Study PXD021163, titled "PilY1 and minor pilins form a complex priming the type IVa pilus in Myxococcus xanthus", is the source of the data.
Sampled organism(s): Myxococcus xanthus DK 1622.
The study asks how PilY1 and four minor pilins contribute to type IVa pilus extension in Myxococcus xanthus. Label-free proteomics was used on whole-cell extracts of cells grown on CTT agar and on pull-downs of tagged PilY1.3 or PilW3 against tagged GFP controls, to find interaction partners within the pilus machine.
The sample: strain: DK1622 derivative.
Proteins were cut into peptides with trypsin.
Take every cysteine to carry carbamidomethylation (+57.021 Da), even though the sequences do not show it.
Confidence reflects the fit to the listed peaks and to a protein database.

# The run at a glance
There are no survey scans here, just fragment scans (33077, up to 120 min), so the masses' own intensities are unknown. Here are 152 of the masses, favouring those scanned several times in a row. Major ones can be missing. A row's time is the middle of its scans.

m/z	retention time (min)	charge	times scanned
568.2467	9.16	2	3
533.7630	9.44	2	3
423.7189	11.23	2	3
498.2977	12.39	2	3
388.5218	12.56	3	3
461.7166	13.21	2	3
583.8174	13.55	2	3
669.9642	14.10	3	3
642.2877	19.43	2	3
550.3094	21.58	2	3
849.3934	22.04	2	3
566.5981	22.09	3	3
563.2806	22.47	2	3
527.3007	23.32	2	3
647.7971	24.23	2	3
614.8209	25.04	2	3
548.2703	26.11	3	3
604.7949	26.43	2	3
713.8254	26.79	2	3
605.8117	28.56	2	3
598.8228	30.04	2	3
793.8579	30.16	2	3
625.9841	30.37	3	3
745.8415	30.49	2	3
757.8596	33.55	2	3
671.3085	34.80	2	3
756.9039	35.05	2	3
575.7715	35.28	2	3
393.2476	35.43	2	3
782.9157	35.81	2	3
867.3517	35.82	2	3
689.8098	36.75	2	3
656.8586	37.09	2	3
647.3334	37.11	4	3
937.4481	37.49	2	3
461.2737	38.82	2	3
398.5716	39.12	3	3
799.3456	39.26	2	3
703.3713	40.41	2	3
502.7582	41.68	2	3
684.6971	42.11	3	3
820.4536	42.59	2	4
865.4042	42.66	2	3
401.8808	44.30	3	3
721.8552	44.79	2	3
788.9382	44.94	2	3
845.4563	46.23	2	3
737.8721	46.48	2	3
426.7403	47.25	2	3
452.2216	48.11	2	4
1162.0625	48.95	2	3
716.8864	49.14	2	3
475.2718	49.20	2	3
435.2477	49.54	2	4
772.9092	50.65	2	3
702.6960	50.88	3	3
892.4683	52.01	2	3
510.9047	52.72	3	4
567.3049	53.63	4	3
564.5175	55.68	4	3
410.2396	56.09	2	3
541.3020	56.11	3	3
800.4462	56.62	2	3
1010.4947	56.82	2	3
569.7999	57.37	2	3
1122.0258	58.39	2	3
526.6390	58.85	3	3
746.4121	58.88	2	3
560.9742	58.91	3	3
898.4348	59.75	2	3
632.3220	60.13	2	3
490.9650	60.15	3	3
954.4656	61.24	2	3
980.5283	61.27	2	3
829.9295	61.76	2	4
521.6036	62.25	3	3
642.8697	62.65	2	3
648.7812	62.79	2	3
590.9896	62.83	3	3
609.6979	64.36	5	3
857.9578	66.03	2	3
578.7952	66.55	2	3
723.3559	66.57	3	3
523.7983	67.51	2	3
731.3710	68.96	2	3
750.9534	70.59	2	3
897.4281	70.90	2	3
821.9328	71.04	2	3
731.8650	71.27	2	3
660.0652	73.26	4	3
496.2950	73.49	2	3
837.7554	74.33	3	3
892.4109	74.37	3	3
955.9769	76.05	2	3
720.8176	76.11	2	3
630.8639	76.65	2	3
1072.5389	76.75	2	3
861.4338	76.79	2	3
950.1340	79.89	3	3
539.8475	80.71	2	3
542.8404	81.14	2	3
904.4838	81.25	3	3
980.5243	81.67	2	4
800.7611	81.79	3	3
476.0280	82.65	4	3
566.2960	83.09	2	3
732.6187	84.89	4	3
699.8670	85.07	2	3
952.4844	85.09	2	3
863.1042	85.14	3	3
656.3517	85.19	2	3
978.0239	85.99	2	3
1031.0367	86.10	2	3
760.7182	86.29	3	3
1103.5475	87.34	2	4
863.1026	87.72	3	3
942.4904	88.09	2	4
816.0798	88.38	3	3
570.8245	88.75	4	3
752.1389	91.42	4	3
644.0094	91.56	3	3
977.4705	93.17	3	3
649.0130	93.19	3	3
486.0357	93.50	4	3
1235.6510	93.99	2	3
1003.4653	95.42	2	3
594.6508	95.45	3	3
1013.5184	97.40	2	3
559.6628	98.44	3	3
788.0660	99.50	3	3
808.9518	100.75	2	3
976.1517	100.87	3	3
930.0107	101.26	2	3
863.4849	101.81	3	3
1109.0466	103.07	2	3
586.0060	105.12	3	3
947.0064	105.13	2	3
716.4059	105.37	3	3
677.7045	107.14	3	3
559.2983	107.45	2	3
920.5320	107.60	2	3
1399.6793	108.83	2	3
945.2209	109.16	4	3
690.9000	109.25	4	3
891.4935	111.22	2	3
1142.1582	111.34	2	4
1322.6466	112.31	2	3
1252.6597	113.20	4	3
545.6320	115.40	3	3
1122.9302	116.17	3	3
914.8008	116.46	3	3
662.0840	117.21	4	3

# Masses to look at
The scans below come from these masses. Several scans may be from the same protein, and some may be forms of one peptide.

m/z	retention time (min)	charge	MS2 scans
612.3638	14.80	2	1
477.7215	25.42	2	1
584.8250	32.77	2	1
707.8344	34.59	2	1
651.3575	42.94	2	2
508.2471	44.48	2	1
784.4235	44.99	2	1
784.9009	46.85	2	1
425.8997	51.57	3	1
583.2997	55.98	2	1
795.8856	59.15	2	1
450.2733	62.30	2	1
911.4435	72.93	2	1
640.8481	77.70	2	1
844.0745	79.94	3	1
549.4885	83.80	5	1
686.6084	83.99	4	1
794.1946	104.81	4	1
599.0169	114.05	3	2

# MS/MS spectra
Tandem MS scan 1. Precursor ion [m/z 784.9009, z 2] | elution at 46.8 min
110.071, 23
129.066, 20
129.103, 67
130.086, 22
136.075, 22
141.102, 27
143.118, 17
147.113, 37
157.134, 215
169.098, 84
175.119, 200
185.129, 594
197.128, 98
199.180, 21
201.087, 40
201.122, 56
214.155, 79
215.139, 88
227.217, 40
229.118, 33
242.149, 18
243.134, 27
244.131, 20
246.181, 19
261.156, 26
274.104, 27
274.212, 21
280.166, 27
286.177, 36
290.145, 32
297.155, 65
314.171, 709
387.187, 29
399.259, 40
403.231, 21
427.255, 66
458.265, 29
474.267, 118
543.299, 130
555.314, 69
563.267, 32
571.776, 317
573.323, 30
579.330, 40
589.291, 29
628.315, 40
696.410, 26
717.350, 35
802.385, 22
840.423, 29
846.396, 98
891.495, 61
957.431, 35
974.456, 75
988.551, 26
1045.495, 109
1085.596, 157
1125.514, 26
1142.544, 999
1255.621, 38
Fragment matches:
int. PA-CO: 141.10
a2: 157.13
int. PA: 169.10
y1: 175.12
b2: 185.13
int. AE: 201.09
int. LD-CO: 201.12
int. EL-CO: 215.14
int. LD: 229.12
int. EL: 243.13
a3: 286.18
y2: 290.15
int. PAQ: 297.16
b3: 314.17
a4: 399.26
y3: 403.23
b4: 427.26
y4: 474.27
y10-NH3++: 563.27
y10++: 571.78
y5: 589.29
y11++: 628.32
y6: 717.35
y7: 846.40
y8-NH3: 957.43
y8: 974.46
y9: 1045.50
y10-NH3: 1125.51
y10: 1142.54
y11: 1255.62
ID: LAELPAQEQDALDR, 0.99

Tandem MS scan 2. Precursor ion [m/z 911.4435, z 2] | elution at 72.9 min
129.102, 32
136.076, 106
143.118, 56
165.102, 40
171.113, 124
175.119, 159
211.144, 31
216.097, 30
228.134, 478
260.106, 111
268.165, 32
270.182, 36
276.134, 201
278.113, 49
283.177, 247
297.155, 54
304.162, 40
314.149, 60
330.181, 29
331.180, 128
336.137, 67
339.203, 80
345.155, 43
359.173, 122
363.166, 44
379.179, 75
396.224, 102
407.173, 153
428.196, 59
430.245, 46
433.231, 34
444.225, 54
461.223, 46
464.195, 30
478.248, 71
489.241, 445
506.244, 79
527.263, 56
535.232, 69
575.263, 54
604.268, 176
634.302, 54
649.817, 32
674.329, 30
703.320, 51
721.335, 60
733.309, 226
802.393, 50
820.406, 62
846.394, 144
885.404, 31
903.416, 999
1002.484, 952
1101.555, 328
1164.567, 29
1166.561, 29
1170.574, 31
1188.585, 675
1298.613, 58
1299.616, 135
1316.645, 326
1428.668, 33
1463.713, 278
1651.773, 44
Fragment matches:
a2: 143.12
b2: 171.11
y1: 175.12
int. QS: 216.10
b3: 228.13
int. AGM: 260.11
int. VGL: 270.18
int. FQ: 276.13
y2: 304.16
a4: 331.18
int. GMF: 336.14
int. FQS-H2O: 345.16
b4: 359.17
int. FQS: 363.17
int. MFQ: 407.17
int. GMFQ: 464.20
a5: 478.25
y4: 489.24
b5: 506.24
y5: 604.27
b6: 634.30
y12-H2O++: 649.82
b7-H2O: 703.32
b7: 721.34
y6: 733.31
b8-H2O: 802.39
b8: 820.41
y7: 846.39
y8-H2O: 885.40
y8: 903.42
y9: 1002.48
y10: 1101.56
y11-H2O: 1170.57
y11: 1188.59
y12-NH3: 1299.62
y12: 1316.65
y13: 1463.71
y15: 1651.77
ID: VAGMFQSVVGLEDGQER, 0.99

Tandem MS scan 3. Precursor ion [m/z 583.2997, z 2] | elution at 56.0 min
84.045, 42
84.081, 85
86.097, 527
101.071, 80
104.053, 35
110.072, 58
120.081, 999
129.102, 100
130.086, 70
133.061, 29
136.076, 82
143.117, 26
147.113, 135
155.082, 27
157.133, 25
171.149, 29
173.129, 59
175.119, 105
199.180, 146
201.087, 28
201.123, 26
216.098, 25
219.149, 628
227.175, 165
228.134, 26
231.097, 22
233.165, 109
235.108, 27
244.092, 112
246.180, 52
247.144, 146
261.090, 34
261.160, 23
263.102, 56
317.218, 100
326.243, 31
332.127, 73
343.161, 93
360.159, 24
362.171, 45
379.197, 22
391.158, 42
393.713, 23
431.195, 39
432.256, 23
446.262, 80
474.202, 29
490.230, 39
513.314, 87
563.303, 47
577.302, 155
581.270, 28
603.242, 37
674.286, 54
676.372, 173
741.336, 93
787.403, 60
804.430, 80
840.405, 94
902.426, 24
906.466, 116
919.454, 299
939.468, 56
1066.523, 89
Fragment matches:
immonium E-H2O: 84.05
immonium K-NH3: 84.08
immonium Q: 101.07
immonium M: 104.05
immonium F: 120.08
y1-H2O: 129.10
y1-NH3: 130.09
y1: 147.11
int. EA: 201.09
int. DQ-CO: 216.10
a2: 219.15
int. QV: 228.13
int. FD-CO: 235.11
int. DQ: 244.09
y2: 246.18
b2: 247.14
int. ME: 261.09
int. FD: 263.10
y3: 317.22
int. MEA: 332.13
int. DQV: 343.16
int. VME: 360.16
b3: 362.17
int. FDQ: 391.16
y7-H2O++: 393.71
int. VMEA: 431.20
y4: 446.26
int. DQVM: 474.20
b4: 490.23
y5: 577.30
y6: 676.37
y7-NH3: 787.40
y7: 804.43
y8-NH3: 902.43
y8: 919.45
y9: 1066.52
ID: VFDQVMEAVK, 0.99
Probable second peptide in the scan: ILVVGAYGMSR/2 at m/z 583.32, with y1 175.12, b2 227.18, b3 326.24, y7 741.34, y8 840.41, y9 939.47

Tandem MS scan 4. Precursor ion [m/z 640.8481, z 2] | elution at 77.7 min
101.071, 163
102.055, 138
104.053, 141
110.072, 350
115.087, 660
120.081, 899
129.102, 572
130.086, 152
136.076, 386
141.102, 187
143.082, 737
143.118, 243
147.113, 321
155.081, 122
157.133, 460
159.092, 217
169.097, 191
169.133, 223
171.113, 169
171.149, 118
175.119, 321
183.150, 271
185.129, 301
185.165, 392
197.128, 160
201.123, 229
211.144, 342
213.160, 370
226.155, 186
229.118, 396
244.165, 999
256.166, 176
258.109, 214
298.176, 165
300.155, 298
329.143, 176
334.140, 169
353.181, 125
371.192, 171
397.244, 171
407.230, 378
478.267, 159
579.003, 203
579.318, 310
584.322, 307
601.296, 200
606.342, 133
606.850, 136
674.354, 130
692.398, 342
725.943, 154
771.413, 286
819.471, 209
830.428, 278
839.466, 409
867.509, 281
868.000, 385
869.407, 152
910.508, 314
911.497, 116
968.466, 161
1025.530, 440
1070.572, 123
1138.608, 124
Fragment matches:
a2: 115.09
immonium F: 120.08
y1-H2O: 129.10
y1-NH3: 130.09
immonium Y: 136.08
b2: 143.08
y1: 147.11
y2-H2O: 226.16
y2: 244.17
b3: 256.17
int. ALD: 300.16
int. DAF: 334.14
b4-H2O: 353.18
b4: 371.19
y3: 407.23
y4: 478.27
y5: 579.32
y6: 692.40
y7: 839.47
y8: 910.51
y9: 1025.53
y10: 1138.61
ID: AALDAFLTAYPK, 0.99

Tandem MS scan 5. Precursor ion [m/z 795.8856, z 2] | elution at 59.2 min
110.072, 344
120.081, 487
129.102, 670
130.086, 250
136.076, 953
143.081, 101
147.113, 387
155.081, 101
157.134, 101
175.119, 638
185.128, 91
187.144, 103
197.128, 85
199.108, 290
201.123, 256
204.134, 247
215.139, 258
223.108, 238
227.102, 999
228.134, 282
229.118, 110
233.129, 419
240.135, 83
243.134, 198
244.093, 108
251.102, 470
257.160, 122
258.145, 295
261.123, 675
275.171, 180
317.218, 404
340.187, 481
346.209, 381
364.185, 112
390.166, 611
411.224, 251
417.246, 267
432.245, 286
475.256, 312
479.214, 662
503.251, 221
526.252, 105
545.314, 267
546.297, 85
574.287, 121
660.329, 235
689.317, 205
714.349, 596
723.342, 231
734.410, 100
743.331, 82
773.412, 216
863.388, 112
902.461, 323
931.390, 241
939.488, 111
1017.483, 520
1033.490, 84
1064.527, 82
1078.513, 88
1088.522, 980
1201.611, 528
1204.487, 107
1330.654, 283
Fragment matches:
y1-H2O: 129.10
y1-NH3: 130.09
immonium Y: 136.08
int. AA: 143.08
y1: 147.11
int. LA-CO: 157.13
int. LA: 185.13
int. PE-CO: 199.11
int. LD-CO: 201.12
int. EL-CO: 215.14
int. PE: 227.10
int. LD: 229.12
a2: 233.13
int. EL: 243.13
int. DQ: 244.09
y2-H2O: 257.16
y2-NH3: 258.15
b2: 261.12
y2: 275.17
int. PEL: 340.19
y3: 346.21
b3: 390.17
int. PELA: 411.22
y4: 417.25
a4: 475.26
b4: 503.25
int. PELAD: 526.25
a5: 546.30
b5: 574.29
y6: 660.33
b6: 689.32
y13++: 714.35
y7: 773.41
y8: 902.46
y9: 1017.48
y10: 1088.52
y11: 1201.61
y12: 1330.65
ID: YPELADELDQAAQK, 0.99

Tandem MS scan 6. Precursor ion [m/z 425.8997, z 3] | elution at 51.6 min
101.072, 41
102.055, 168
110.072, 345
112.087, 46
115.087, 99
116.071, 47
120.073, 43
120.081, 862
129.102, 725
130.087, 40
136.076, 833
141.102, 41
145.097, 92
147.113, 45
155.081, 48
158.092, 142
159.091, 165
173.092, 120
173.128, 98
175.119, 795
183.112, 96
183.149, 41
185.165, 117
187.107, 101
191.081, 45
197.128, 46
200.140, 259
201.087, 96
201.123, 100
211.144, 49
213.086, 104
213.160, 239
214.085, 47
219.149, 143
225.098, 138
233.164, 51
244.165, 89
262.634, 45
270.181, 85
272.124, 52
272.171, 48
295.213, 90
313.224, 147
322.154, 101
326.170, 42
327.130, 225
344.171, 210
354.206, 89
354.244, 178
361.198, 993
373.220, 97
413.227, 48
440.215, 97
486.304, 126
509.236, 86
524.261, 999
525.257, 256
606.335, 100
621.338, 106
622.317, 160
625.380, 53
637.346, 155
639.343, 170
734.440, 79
Fragment matches:
immonium R-NH3: 112.09
immonium Y: 136.08
y1-NH3: 158.09
immonium W: 159.09
y1: 175.12
b2-NH3: 183.11
int. LP-CO: 183.15
b4-NH3++: 197.13
b2: 200.14
int. LP: 211.14
int. PD: 213.09
y3++: 262.63
b3-H2O: 295.21
b3: 313.22
int. LPD: 326.17
int. PDN: 327.13
y2-NH3: 344.17
y2: 361.20
int. LPDN: 440.22
y3: 524.26
b6-H2O: 621.34
b6-NH3: 622.32
y4: 637.35
b6: 639.34
ID: AKLPDNLYWR, 0.99

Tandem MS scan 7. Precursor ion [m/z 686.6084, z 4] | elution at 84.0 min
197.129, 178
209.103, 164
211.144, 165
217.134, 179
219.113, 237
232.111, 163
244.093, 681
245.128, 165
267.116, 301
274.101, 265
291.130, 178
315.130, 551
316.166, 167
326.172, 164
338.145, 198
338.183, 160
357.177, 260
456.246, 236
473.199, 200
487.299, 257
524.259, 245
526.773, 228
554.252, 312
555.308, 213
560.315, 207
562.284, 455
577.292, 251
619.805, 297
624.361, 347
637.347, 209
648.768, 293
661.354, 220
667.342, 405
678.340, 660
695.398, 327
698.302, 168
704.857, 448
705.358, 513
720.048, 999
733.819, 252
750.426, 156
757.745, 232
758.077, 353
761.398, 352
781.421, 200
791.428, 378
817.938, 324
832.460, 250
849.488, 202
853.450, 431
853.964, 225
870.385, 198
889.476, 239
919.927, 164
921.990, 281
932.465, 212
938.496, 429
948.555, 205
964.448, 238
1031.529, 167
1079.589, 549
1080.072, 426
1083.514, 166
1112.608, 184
Fragment matches:
b3: 274.10
int. ADQ: 315.13
int. PFA: 316.17
int. GLGE: 357.18
b5: 473.20
y5: 487.30
int. PFAHA: 524.26
y10++: 526.77
y12++: 619.81
y6: 624.36
int. PFAHAL: 637.35
y13-H2O++: 667.34
y7: 695.40
y14++: 704.86
y14++ M+1: 705.36
y21+++: 720.05
y22+++: 757.75
y22+++ M+1: 758.08
y15++: 761.40
y23+++: 781.42
y16++: 817.94
y8: 832.46
y17++: 853.45
y9: 889.48
y18++: 921.99
ID: SADQALPFAHALLGLGEYGHAHAVAAR, 0.99

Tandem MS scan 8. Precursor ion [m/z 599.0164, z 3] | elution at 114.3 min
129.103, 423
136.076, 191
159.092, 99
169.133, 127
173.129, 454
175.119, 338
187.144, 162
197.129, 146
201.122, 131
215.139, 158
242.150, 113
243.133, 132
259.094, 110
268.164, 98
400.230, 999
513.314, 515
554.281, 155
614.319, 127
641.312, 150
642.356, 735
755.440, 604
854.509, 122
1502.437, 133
Fragment matches:
int. TV-CO: 173.13
y1: 175.12
a2: 187.14
b2-H2O: 197.13
int. TV: 201.12
b2: 215.14
int. AGL: 242.15
int. LE: 243.13
b3-H2O: 268.16
y4: 400.23
y5: 513.31
b7: 614.32
y6: 642.36
y7: 755.44
y8: 854.51
ID: LTAAEAGLLTVLELPAGR, 0.90

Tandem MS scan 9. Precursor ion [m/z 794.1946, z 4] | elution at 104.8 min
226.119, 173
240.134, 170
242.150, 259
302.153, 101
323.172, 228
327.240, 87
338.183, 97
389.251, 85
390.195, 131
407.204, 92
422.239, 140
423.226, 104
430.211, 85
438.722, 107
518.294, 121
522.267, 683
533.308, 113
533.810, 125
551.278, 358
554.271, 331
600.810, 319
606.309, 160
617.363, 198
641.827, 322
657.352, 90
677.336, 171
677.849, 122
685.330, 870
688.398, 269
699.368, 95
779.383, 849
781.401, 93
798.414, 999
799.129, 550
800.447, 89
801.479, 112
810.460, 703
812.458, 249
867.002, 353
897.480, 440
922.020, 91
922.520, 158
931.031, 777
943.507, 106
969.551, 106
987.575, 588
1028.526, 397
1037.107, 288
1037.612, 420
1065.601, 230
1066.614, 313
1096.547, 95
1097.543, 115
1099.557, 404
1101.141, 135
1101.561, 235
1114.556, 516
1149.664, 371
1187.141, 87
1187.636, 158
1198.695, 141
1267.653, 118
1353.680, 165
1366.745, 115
Fragment matches:
int. PQ: 226.12
a3: 242.15
int. PQP: 323.17
y3: 389.25
b7++: 390.20
b4: 407.20
int. PPQV: 422.24
b8-NH3++: 430.21
b8++: 438.72
y4: 518.29
b10++: 551.28
b5: 554.27
b11++: 600.81
y5: 617.36
b12++: 657.35
y6: 688.40
b7: 779.38
y21+++: 799.13
y7: 801.48
y14++: 810.46
y15++: 867.00
y16-H2O++: 922.02
y16-NH3++: 922.52
y16++: 931.03
y17++: 987.58
y18++: 1037.11
y18++ M+1: 1037.61
y19++: 1101.14
y20++: 1149.66
b21++: 1187.14
b21++ M+1: 1187.64
ID: TPAHFPQPPQVLQLPRPPELELAVELTR, 0.99
Probable second peptide in the scan: ALGLGTDAIMGNPAAMVLYPSYR/3 at m/z 794.41, with y2 338.18, y4 522.27, y5 685.33, b8 699.37, y6 798.41, b9 812.46, y7 897.48, y8 1028.53, y9 1099.56, b12 1114.56, y11 1267.65, b15 1353.68

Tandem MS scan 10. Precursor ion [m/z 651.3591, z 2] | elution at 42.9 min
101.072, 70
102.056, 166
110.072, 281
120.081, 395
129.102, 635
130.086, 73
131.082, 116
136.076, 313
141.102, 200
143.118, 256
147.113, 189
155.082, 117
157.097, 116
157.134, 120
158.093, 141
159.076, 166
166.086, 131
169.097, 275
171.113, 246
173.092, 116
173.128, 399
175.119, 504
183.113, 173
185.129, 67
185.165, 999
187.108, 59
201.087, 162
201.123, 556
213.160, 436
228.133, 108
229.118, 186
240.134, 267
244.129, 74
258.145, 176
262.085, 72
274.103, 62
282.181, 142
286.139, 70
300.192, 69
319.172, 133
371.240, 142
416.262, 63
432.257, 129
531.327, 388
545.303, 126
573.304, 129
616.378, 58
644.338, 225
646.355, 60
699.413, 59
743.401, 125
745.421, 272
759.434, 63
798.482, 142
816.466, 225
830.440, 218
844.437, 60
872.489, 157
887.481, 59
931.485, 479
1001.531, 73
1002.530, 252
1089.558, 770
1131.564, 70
Fragment matches:
immonium Q: 101.07
immonium E: 102.06
y1-NH3: 158.09
y1: 175.12
a2: 185.17
b2: 213.16
int. SAD: 274.10
b3-H2O: 282.18
b3: 300.19
y3: 416.26
y4: 545.30
y6: 745.42
y7: 816.47
y8: 931.49
y9: 1002.53
y10: 1089.56
ID: VLSADATVEQIR, 0.99

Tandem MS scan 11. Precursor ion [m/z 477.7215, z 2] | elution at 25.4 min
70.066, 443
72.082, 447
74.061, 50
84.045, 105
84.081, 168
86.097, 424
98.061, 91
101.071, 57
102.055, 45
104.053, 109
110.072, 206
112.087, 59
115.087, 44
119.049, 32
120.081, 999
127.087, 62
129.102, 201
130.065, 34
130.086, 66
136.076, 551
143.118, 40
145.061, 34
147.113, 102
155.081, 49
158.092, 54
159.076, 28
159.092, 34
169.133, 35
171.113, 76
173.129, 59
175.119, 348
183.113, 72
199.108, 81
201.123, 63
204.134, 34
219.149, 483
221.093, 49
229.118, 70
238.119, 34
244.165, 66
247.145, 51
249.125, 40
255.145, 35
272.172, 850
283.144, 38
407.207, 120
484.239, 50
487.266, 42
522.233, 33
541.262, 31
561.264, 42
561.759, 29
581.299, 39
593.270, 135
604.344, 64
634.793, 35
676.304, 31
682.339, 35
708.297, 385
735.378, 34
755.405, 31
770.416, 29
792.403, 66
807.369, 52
Fragment matches:
immonium V: 72.08
immonium T: 74.06
immonium M: 104.05
immonium R-NH3: 112.09
immonium F: 120.08
y1-NH3: 158.09
y1: 175.12
a2: 219.15
b2: 247.15
y3: 407.21
y4: 522.23
y5: 593.27
y6: 708.30
y7: 807.37
ID: FVDADTMR, 0.99

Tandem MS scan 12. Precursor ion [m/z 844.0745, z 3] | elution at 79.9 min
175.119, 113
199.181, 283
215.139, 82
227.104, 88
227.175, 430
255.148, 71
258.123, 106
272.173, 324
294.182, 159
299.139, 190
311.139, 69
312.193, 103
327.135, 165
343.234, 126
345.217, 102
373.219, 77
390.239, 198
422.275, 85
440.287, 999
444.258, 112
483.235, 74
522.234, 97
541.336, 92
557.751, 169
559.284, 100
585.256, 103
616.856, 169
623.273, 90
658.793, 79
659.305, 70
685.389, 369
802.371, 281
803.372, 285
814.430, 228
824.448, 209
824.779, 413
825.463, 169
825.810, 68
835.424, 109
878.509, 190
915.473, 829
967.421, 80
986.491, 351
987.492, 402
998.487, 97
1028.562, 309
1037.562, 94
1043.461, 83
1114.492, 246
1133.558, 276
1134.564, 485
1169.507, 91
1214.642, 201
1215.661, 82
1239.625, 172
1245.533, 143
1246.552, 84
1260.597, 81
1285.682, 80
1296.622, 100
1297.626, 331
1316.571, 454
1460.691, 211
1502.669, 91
Fragment matches:
int. LT: 215.14
int. AW: 258.12
int. PPV: 294.18
y3: 343.23
y4-H2O: 422.28
y4: 440.29
b4: 483.24
b9++: 522.23
y5: 541.34
b10++: 557.75
b11++: 623.27
b12++: 658.79
y7: 685.39
y8: 814.43
y9: 915.47
y10: 1028.56
b9: 1043.46
b10: 1114.49
y11: 1214.64
b11: 1245.53
y12: 1285.68
b12: 1316.57
b13: 1502.67
ID: FPTHPYGNEAMAWLTEGSTPPVK, 0.99
Probable second peptide in the scan: LLYYFAINEDATPR/2 at m/z 843.43, with y1 175.12, b2 227.18, y2 272.17, y3 373.22, b3 390.24, y4 444.26, y5 559.28, y7 802.37, y9 986.49, y10 1133.56, y11 1296.62

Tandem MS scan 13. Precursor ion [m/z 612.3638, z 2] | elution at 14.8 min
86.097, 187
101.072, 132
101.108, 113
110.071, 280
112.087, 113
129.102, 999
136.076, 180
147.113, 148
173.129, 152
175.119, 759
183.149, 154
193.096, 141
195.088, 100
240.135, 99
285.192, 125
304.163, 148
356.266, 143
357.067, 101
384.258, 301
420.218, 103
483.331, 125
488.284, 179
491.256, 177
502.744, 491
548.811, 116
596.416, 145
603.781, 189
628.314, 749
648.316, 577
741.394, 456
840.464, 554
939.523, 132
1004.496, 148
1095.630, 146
Fragment matches:
immonium L/I: 86.10
a1: 101.11
immonium H: 110.07
immonium R-NH3: 112.09
y1: 175.12
b3: 285.19
a4: 356.27
b4: 384.26
y4: 420.22
b5: 483.33
y5: 491.26
b6: 596.42
y6: 628.31
y7: 741.39
y8: 840.46
y9: 939.52
y11: 1095.63
ID: KGVVVLHATGSR, 0.99

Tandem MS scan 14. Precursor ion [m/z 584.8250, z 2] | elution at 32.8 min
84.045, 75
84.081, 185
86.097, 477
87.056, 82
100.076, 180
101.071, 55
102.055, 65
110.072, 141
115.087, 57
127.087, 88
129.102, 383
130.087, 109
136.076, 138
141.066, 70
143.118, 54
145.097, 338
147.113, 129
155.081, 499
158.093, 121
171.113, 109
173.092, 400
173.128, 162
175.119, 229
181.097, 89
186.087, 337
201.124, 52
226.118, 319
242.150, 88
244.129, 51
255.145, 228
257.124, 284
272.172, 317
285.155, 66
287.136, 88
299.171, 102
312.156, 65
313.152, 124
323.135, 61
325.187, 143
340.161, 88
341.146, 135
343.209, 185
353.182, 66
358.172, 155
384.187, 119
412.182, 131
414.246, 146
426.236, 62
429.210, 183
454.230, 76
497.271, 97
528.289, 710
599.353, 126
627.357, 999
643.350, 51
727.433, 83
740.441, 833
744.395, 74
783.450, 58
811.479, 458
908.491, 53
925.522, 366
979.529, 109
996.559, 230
Fragment matches:
immonium L/I: 86.10
immonium N: 87.06
a2: 145.10
b2-H2O: 155.08
y1-NH3: 158.09
b2: 173.09
y1: 175.12
int. AN: 186.09
b3-H2O: 226.12
b3: 244.13
y2-NH3: 255.15
int. ANA: 257.12
y2: 272.17
int. VNA: 285.16
int. TAN: 287.14
int. NAL: 299.17
b4-H2O: 340.16
b4-NH3: 341.15
y3: 343.21
b4: 358.17
b5-NH3: 412.18
y4: 414.25
b5: 429.21
y5: 528.29
y6: 627.36
y7: 740.44
y8: 811.48
y9-NH3: 908.49
y9: 925.52
y10-NH3: 979.53
y10: 996.56
ID: ATANALVNAAPR, 0.99

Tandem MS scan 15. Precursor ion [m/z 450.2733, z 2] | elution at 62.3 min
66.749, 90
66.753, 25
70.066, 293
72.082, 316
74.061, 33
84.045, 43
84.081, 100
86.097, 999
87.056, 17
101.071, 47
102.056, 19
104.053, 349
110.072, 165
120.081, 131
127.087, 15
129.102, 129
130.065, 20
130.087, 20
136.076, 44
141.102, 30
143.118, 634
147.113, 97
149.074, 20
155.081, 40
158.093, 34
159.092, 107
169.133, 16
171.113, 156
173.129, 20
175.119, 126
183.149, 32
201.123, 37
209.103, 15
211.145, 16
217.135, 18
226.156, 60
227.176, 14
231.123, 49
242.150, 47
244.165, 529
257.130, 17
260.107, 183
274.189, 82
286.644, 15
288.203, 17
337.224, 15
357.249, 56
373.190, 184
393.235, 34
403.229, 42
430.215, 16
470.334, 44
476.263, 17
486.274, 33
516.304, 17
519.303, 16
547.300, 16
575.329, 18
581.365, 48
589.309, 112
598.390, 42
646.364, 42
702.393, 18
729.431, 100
Fragment matches:
immonium P: 70.07
immonium Q-NH3: 84.05
immonium K-NH3: 84.08
immonium L/I: 86.10
immonium Q: 101.07
immonium M: 104.05
y1-H2O: 129.10
y1-NH3: 130.09
a2: 143.12
y1: 147.11
b2: 171.11
int. IP-CO: 183.15
int. IP: 211.15
y2-H2O: 226.16
int. II: 227.18
int. QI: 242.15
y2: 244.17
int. MQ: 260.11
y3: 357.25
int. LMQ: 373.19
b4: 430.22
y4: 470.33
int. LMQI: 486.27
y5-NH3: 581.37
y5: 598.39
y6: 729.43
ID: GLMQIIPK, 0.99

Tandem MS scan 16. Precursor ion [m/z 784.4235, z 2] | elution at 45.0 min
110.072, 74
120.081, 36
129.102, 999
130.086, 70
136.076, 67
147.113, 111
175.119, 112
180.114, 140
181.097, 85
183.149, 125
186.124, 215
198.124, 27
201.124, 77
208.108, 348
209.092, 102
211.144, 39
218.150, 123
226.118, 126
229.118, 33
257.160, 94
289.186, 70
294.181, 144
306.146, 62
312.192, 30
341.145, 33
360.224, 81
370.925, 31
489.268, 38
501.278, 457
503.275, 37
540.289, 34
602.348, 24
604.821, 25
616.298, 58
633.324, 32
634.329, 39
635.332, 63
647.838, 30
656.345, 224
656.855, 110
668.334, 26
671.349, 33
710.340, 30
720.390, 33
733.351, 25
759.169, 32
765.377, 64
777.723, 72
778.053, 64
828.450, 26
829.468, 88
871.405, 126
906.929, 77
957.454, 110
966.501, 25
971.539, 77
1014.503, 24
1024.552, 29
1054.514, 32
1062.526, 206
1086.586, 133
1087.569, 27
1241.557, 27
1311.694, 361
Fragment matches:
y1-H2O: 129.10
y1-NH3: 130.09
y1: 147.11
y2-NH3: 201.12
y2: 218.15
b3: 257.16
y3: 289.19
int. PQD: 341.15
y4: 360.22
y5: 489.27
b11++: 540.29
y6: 602.35
b12++: 604.82
y13-NH3++: 647.84
y13++: 656.35
b7: 668.33
y14++: 720.39
y8: 829.47
b10: 966.50
y10: 971.54
y11: 1086.59
y13: 1311.69
ID: AGKPQDAAQVLEAAAK, 0.99

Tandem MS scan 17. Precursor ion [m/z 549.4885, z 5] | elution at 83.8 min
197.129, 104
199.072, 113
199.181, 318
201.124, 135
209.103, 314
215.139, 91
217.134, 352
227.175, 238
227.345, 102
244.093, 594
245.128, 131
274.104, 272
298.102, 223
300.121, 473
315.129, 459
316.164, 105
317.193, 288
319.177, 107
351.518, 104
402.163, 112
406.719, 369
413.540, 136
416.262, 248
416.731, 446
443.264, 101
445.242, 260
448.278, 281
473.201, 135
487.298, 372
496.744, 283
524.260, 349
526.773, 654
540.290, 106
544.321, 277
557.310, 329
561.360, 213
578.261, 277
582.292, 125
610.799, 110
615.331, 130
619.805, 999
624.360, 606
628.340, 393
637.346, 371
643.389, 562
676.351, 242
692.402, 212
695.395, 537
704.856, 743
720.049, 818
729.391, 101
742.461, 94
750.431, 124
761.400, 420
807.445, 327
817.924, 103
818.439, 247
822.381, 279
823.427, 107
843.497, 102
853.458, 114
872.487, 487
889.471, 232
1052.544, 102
Same neutral mass as scan 7, at another charge and at about the same time. The peaks in common include scan 7's y7, y9, y10++, y12++, y14++, y15++, y17++ and y21+++.
Fragment matches:
int. LL-CO: 199.18
int. AH: 209.10
int. PF-CO: 217.13
int. LL: 227.18
int. DQ: 244.09
int. PF: 245.13
b3: 274.10
int. ADQ: 315.13
int. PFA: 316.16
y3: 317.19
y10+++: 351.52
b4: 402.16
y12+++: 413.54
y4: 416.26
y8++: 416.73
y9++: 445.24
b5: 473.20
y5: 487.30
int. PFAHA: 524.26
y10++: 526.77
y11-H2O++: 582.29
y12-H2O++: 610.80
y12++: 619.81
y6: 624.36
int. PFAHAL: 637.35
y13++: 676.35
y7: 695.40
y14++: 704.86
y21+++: 720.05
y15++: 761.40
y17++: 853.46
y9: 889.47
y10: 1052.54
ID: SADQALPFAHALLGLGEYGHAHAVAAR, 0.99

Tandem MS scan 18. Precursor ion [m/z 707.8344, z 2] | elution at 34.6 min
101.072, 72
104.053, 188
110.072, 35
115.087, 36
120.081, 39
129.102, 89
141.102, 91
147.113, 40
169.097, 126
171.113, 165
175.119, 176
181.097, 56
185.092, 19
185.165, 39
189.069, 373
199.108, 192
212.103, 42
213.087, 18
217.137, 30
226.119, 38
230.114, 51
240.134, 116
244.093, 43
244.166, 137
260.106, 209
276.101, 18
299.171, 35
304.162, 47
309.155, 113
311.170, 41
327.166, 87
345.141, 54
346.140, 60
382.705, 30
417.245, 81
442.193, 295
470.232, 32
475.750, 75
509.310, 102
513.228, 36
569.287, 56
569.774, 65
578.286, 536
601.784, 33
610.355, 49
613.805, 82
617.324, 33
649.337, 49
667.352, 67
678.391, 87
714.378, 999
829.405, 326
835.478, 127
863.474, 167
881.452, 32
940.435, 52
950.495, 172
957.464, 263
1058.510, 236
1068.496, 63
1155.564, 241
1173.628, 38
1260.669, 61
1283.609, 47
Fragment matches:
immonium Q: 101.07
immonium M: 104.05
int. AP-CO: 141.10
int. AP: 169.10
int. PT-CO: 171.11
y1: 175.12
int. PT-H2O: 181.10
int. DP-CO: 185.09
b2: 189.07
int. PT: 199.11
int. TQ-H2O: 212.10
int. DP: 213.09
int. GAP: 226.12
int. TQ: 230.11
int. QD: 244.09
b3: 260.11
y2: 304.16
int. PTQ-H2O: 309.16
int. PTQ: 327.17
int. TQD: 345.14
y3: 417.25
int. PTQD: 442.19
y8-H2O++: 470.23
y10-NH3++: 569.77
y10++: 578.29
y11++: 613.81
y5: 617.32
y6: 714.38
y7: 829.41
y8-NH3: 940.44
y8: 957.46
y9: 1058.51
y10: 1155.56
ID: MGAPTQDPAELER, 0.99
Probable second peptide in the scan: ASRPAPSPVPAAAPQDTPPAPK/3 at m/z 708.38, with y1 147.11, y2 244.17, y5 509.31, y6 610.36, b7 667.35, b9 863.47, y9 950.50

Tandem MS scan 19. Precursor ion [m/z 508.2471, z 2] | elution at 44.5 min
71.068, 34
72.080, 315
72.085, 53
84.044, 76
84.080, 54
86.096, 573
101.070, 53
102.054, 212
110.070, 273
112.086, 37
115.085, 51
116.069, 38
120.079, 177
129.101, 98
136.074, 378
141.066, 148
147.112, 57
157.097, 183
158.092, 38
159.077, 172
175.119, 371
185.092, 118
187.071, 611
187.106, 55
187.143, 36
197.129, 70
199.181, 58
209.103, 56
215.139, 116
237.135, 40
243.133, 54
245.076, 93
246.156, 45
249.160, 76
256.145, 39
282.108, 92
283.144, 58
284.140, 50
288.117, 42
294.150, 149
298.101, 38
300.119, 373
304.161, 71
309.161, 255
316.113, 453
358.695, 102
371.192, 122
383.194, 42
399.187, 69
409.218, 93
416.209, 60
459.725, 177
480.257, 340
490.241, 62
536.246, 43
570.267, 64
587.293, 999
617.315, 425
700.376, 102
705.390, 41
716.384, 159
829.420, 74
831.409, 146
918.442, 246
Fragment matches:
immonium E-H2O: 84.04
immonium L/I: 86.10
immonium E: 102.05
immonium R-NH3: 112.09
y1-NH3: 158.09
a2: 159.08
y1: 175.12
b2: 187.07
a3: 288.12
y4++: 294.15
b3-H2O: 298.10
y2: 304.16
b3: 316.11
y3: 490.24
y4-NH3: 570.27
y4: 587.29
y5: 700.38
y6: 829.42
ID: ADEIPWER, 0.99

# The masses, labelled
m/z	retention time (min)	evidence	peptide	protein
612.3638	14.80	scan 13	KGVVVLHATGSR	Uncharacterized protein (Q1D3D3)
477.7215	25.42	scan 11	FVDADTMR	Haem-binding uptake Tiki superfamily ChaN domain-containing protein (Q1D115)
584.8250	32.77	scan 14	ATANALVNAAPR	Uncharacterized protein (Q1D3D3)
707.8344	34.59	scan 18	MGAPTQDPAELER	Uncharacterized protein (Q1D146)
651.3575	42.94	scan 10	VLSADATVEQIR	Uncharacterized protein (Q1D146)
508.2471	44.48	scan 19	ADEIPWER	cdd
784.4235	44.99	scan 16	AGKPQDAAQVLEAAAK	Transglycosylase SLT domain protein (Q1D560)
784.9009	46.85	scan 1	LAELPAQEQDALDR	Uncharacterized protein (Q1D146)
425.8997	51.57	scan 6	AKLPDNLYWR	Uncharacterized protein (Q1D146)
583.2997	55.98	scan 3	VFDQVMEAVK	Uncharacterized protein (Q1D3D3)
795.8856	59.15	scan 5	YPELADELDQAAQK	Uncharacterized protein (Q1D3D3)
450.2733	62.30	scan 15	GLMQIIPK	Transglycosylase SLT domain protein (Q1D560)
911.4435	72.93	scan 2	VAGMFQSVVGLEDGQER	Uncharacterized protein (Q1D3D3)
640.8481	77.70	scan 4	AALDAFLTAYPK	Transglycosylase SLT domain protein (Q1D560)
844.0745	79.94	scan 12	FPTHPYGNEAMAWLTEGSTPPVK	Transglycosylase SLT domain protein (Q1D560)
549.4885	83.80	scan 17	SADQALPFAHALLGLGEYGHAHAVAAR	Transglycosylase SLT domain protein (Q1D560)
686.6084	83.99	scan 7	SADQALPFAHALLGLGEYGHAHAVAAR	Transglycosylase SLT domain protein (Q1D560)
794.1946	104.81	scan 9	TPAHFPQPPQVLQLPRPPELELAVELTR	Transglycosylase SLT domain protein (Q1D560)
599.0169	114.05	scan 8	LTAAEAGLLTVLELPAGR	Uncharacterized protein (Q1D3D3)

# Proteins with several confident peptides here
- Scans 1, 6, 10 and 18: 4 peptides of Uncharacterized protein (MXAN_5484, Q1D146). These scans cover residues 117-139, 154-165 and 212-225 of its 243 residues.
- Scans 2, 3, 5, 8, 13 and 14: 6 peptides of Uncharacterized protein (MXAN_4674, Q1D3D3). These scans cover residues 67-78, 82-91, 110-123, 241-257 and 296-325 of its 325 residues.
- Scans 4, 7, 9, 12, 15, 16 and 17: 6 peptides of Transglycosylase SLT domain protein (MXAN_4034, Q1D560). These scans cover residues 137-152, 187-209, 379-390, 446-473, 493-519 and 582-589 of its 711 residues.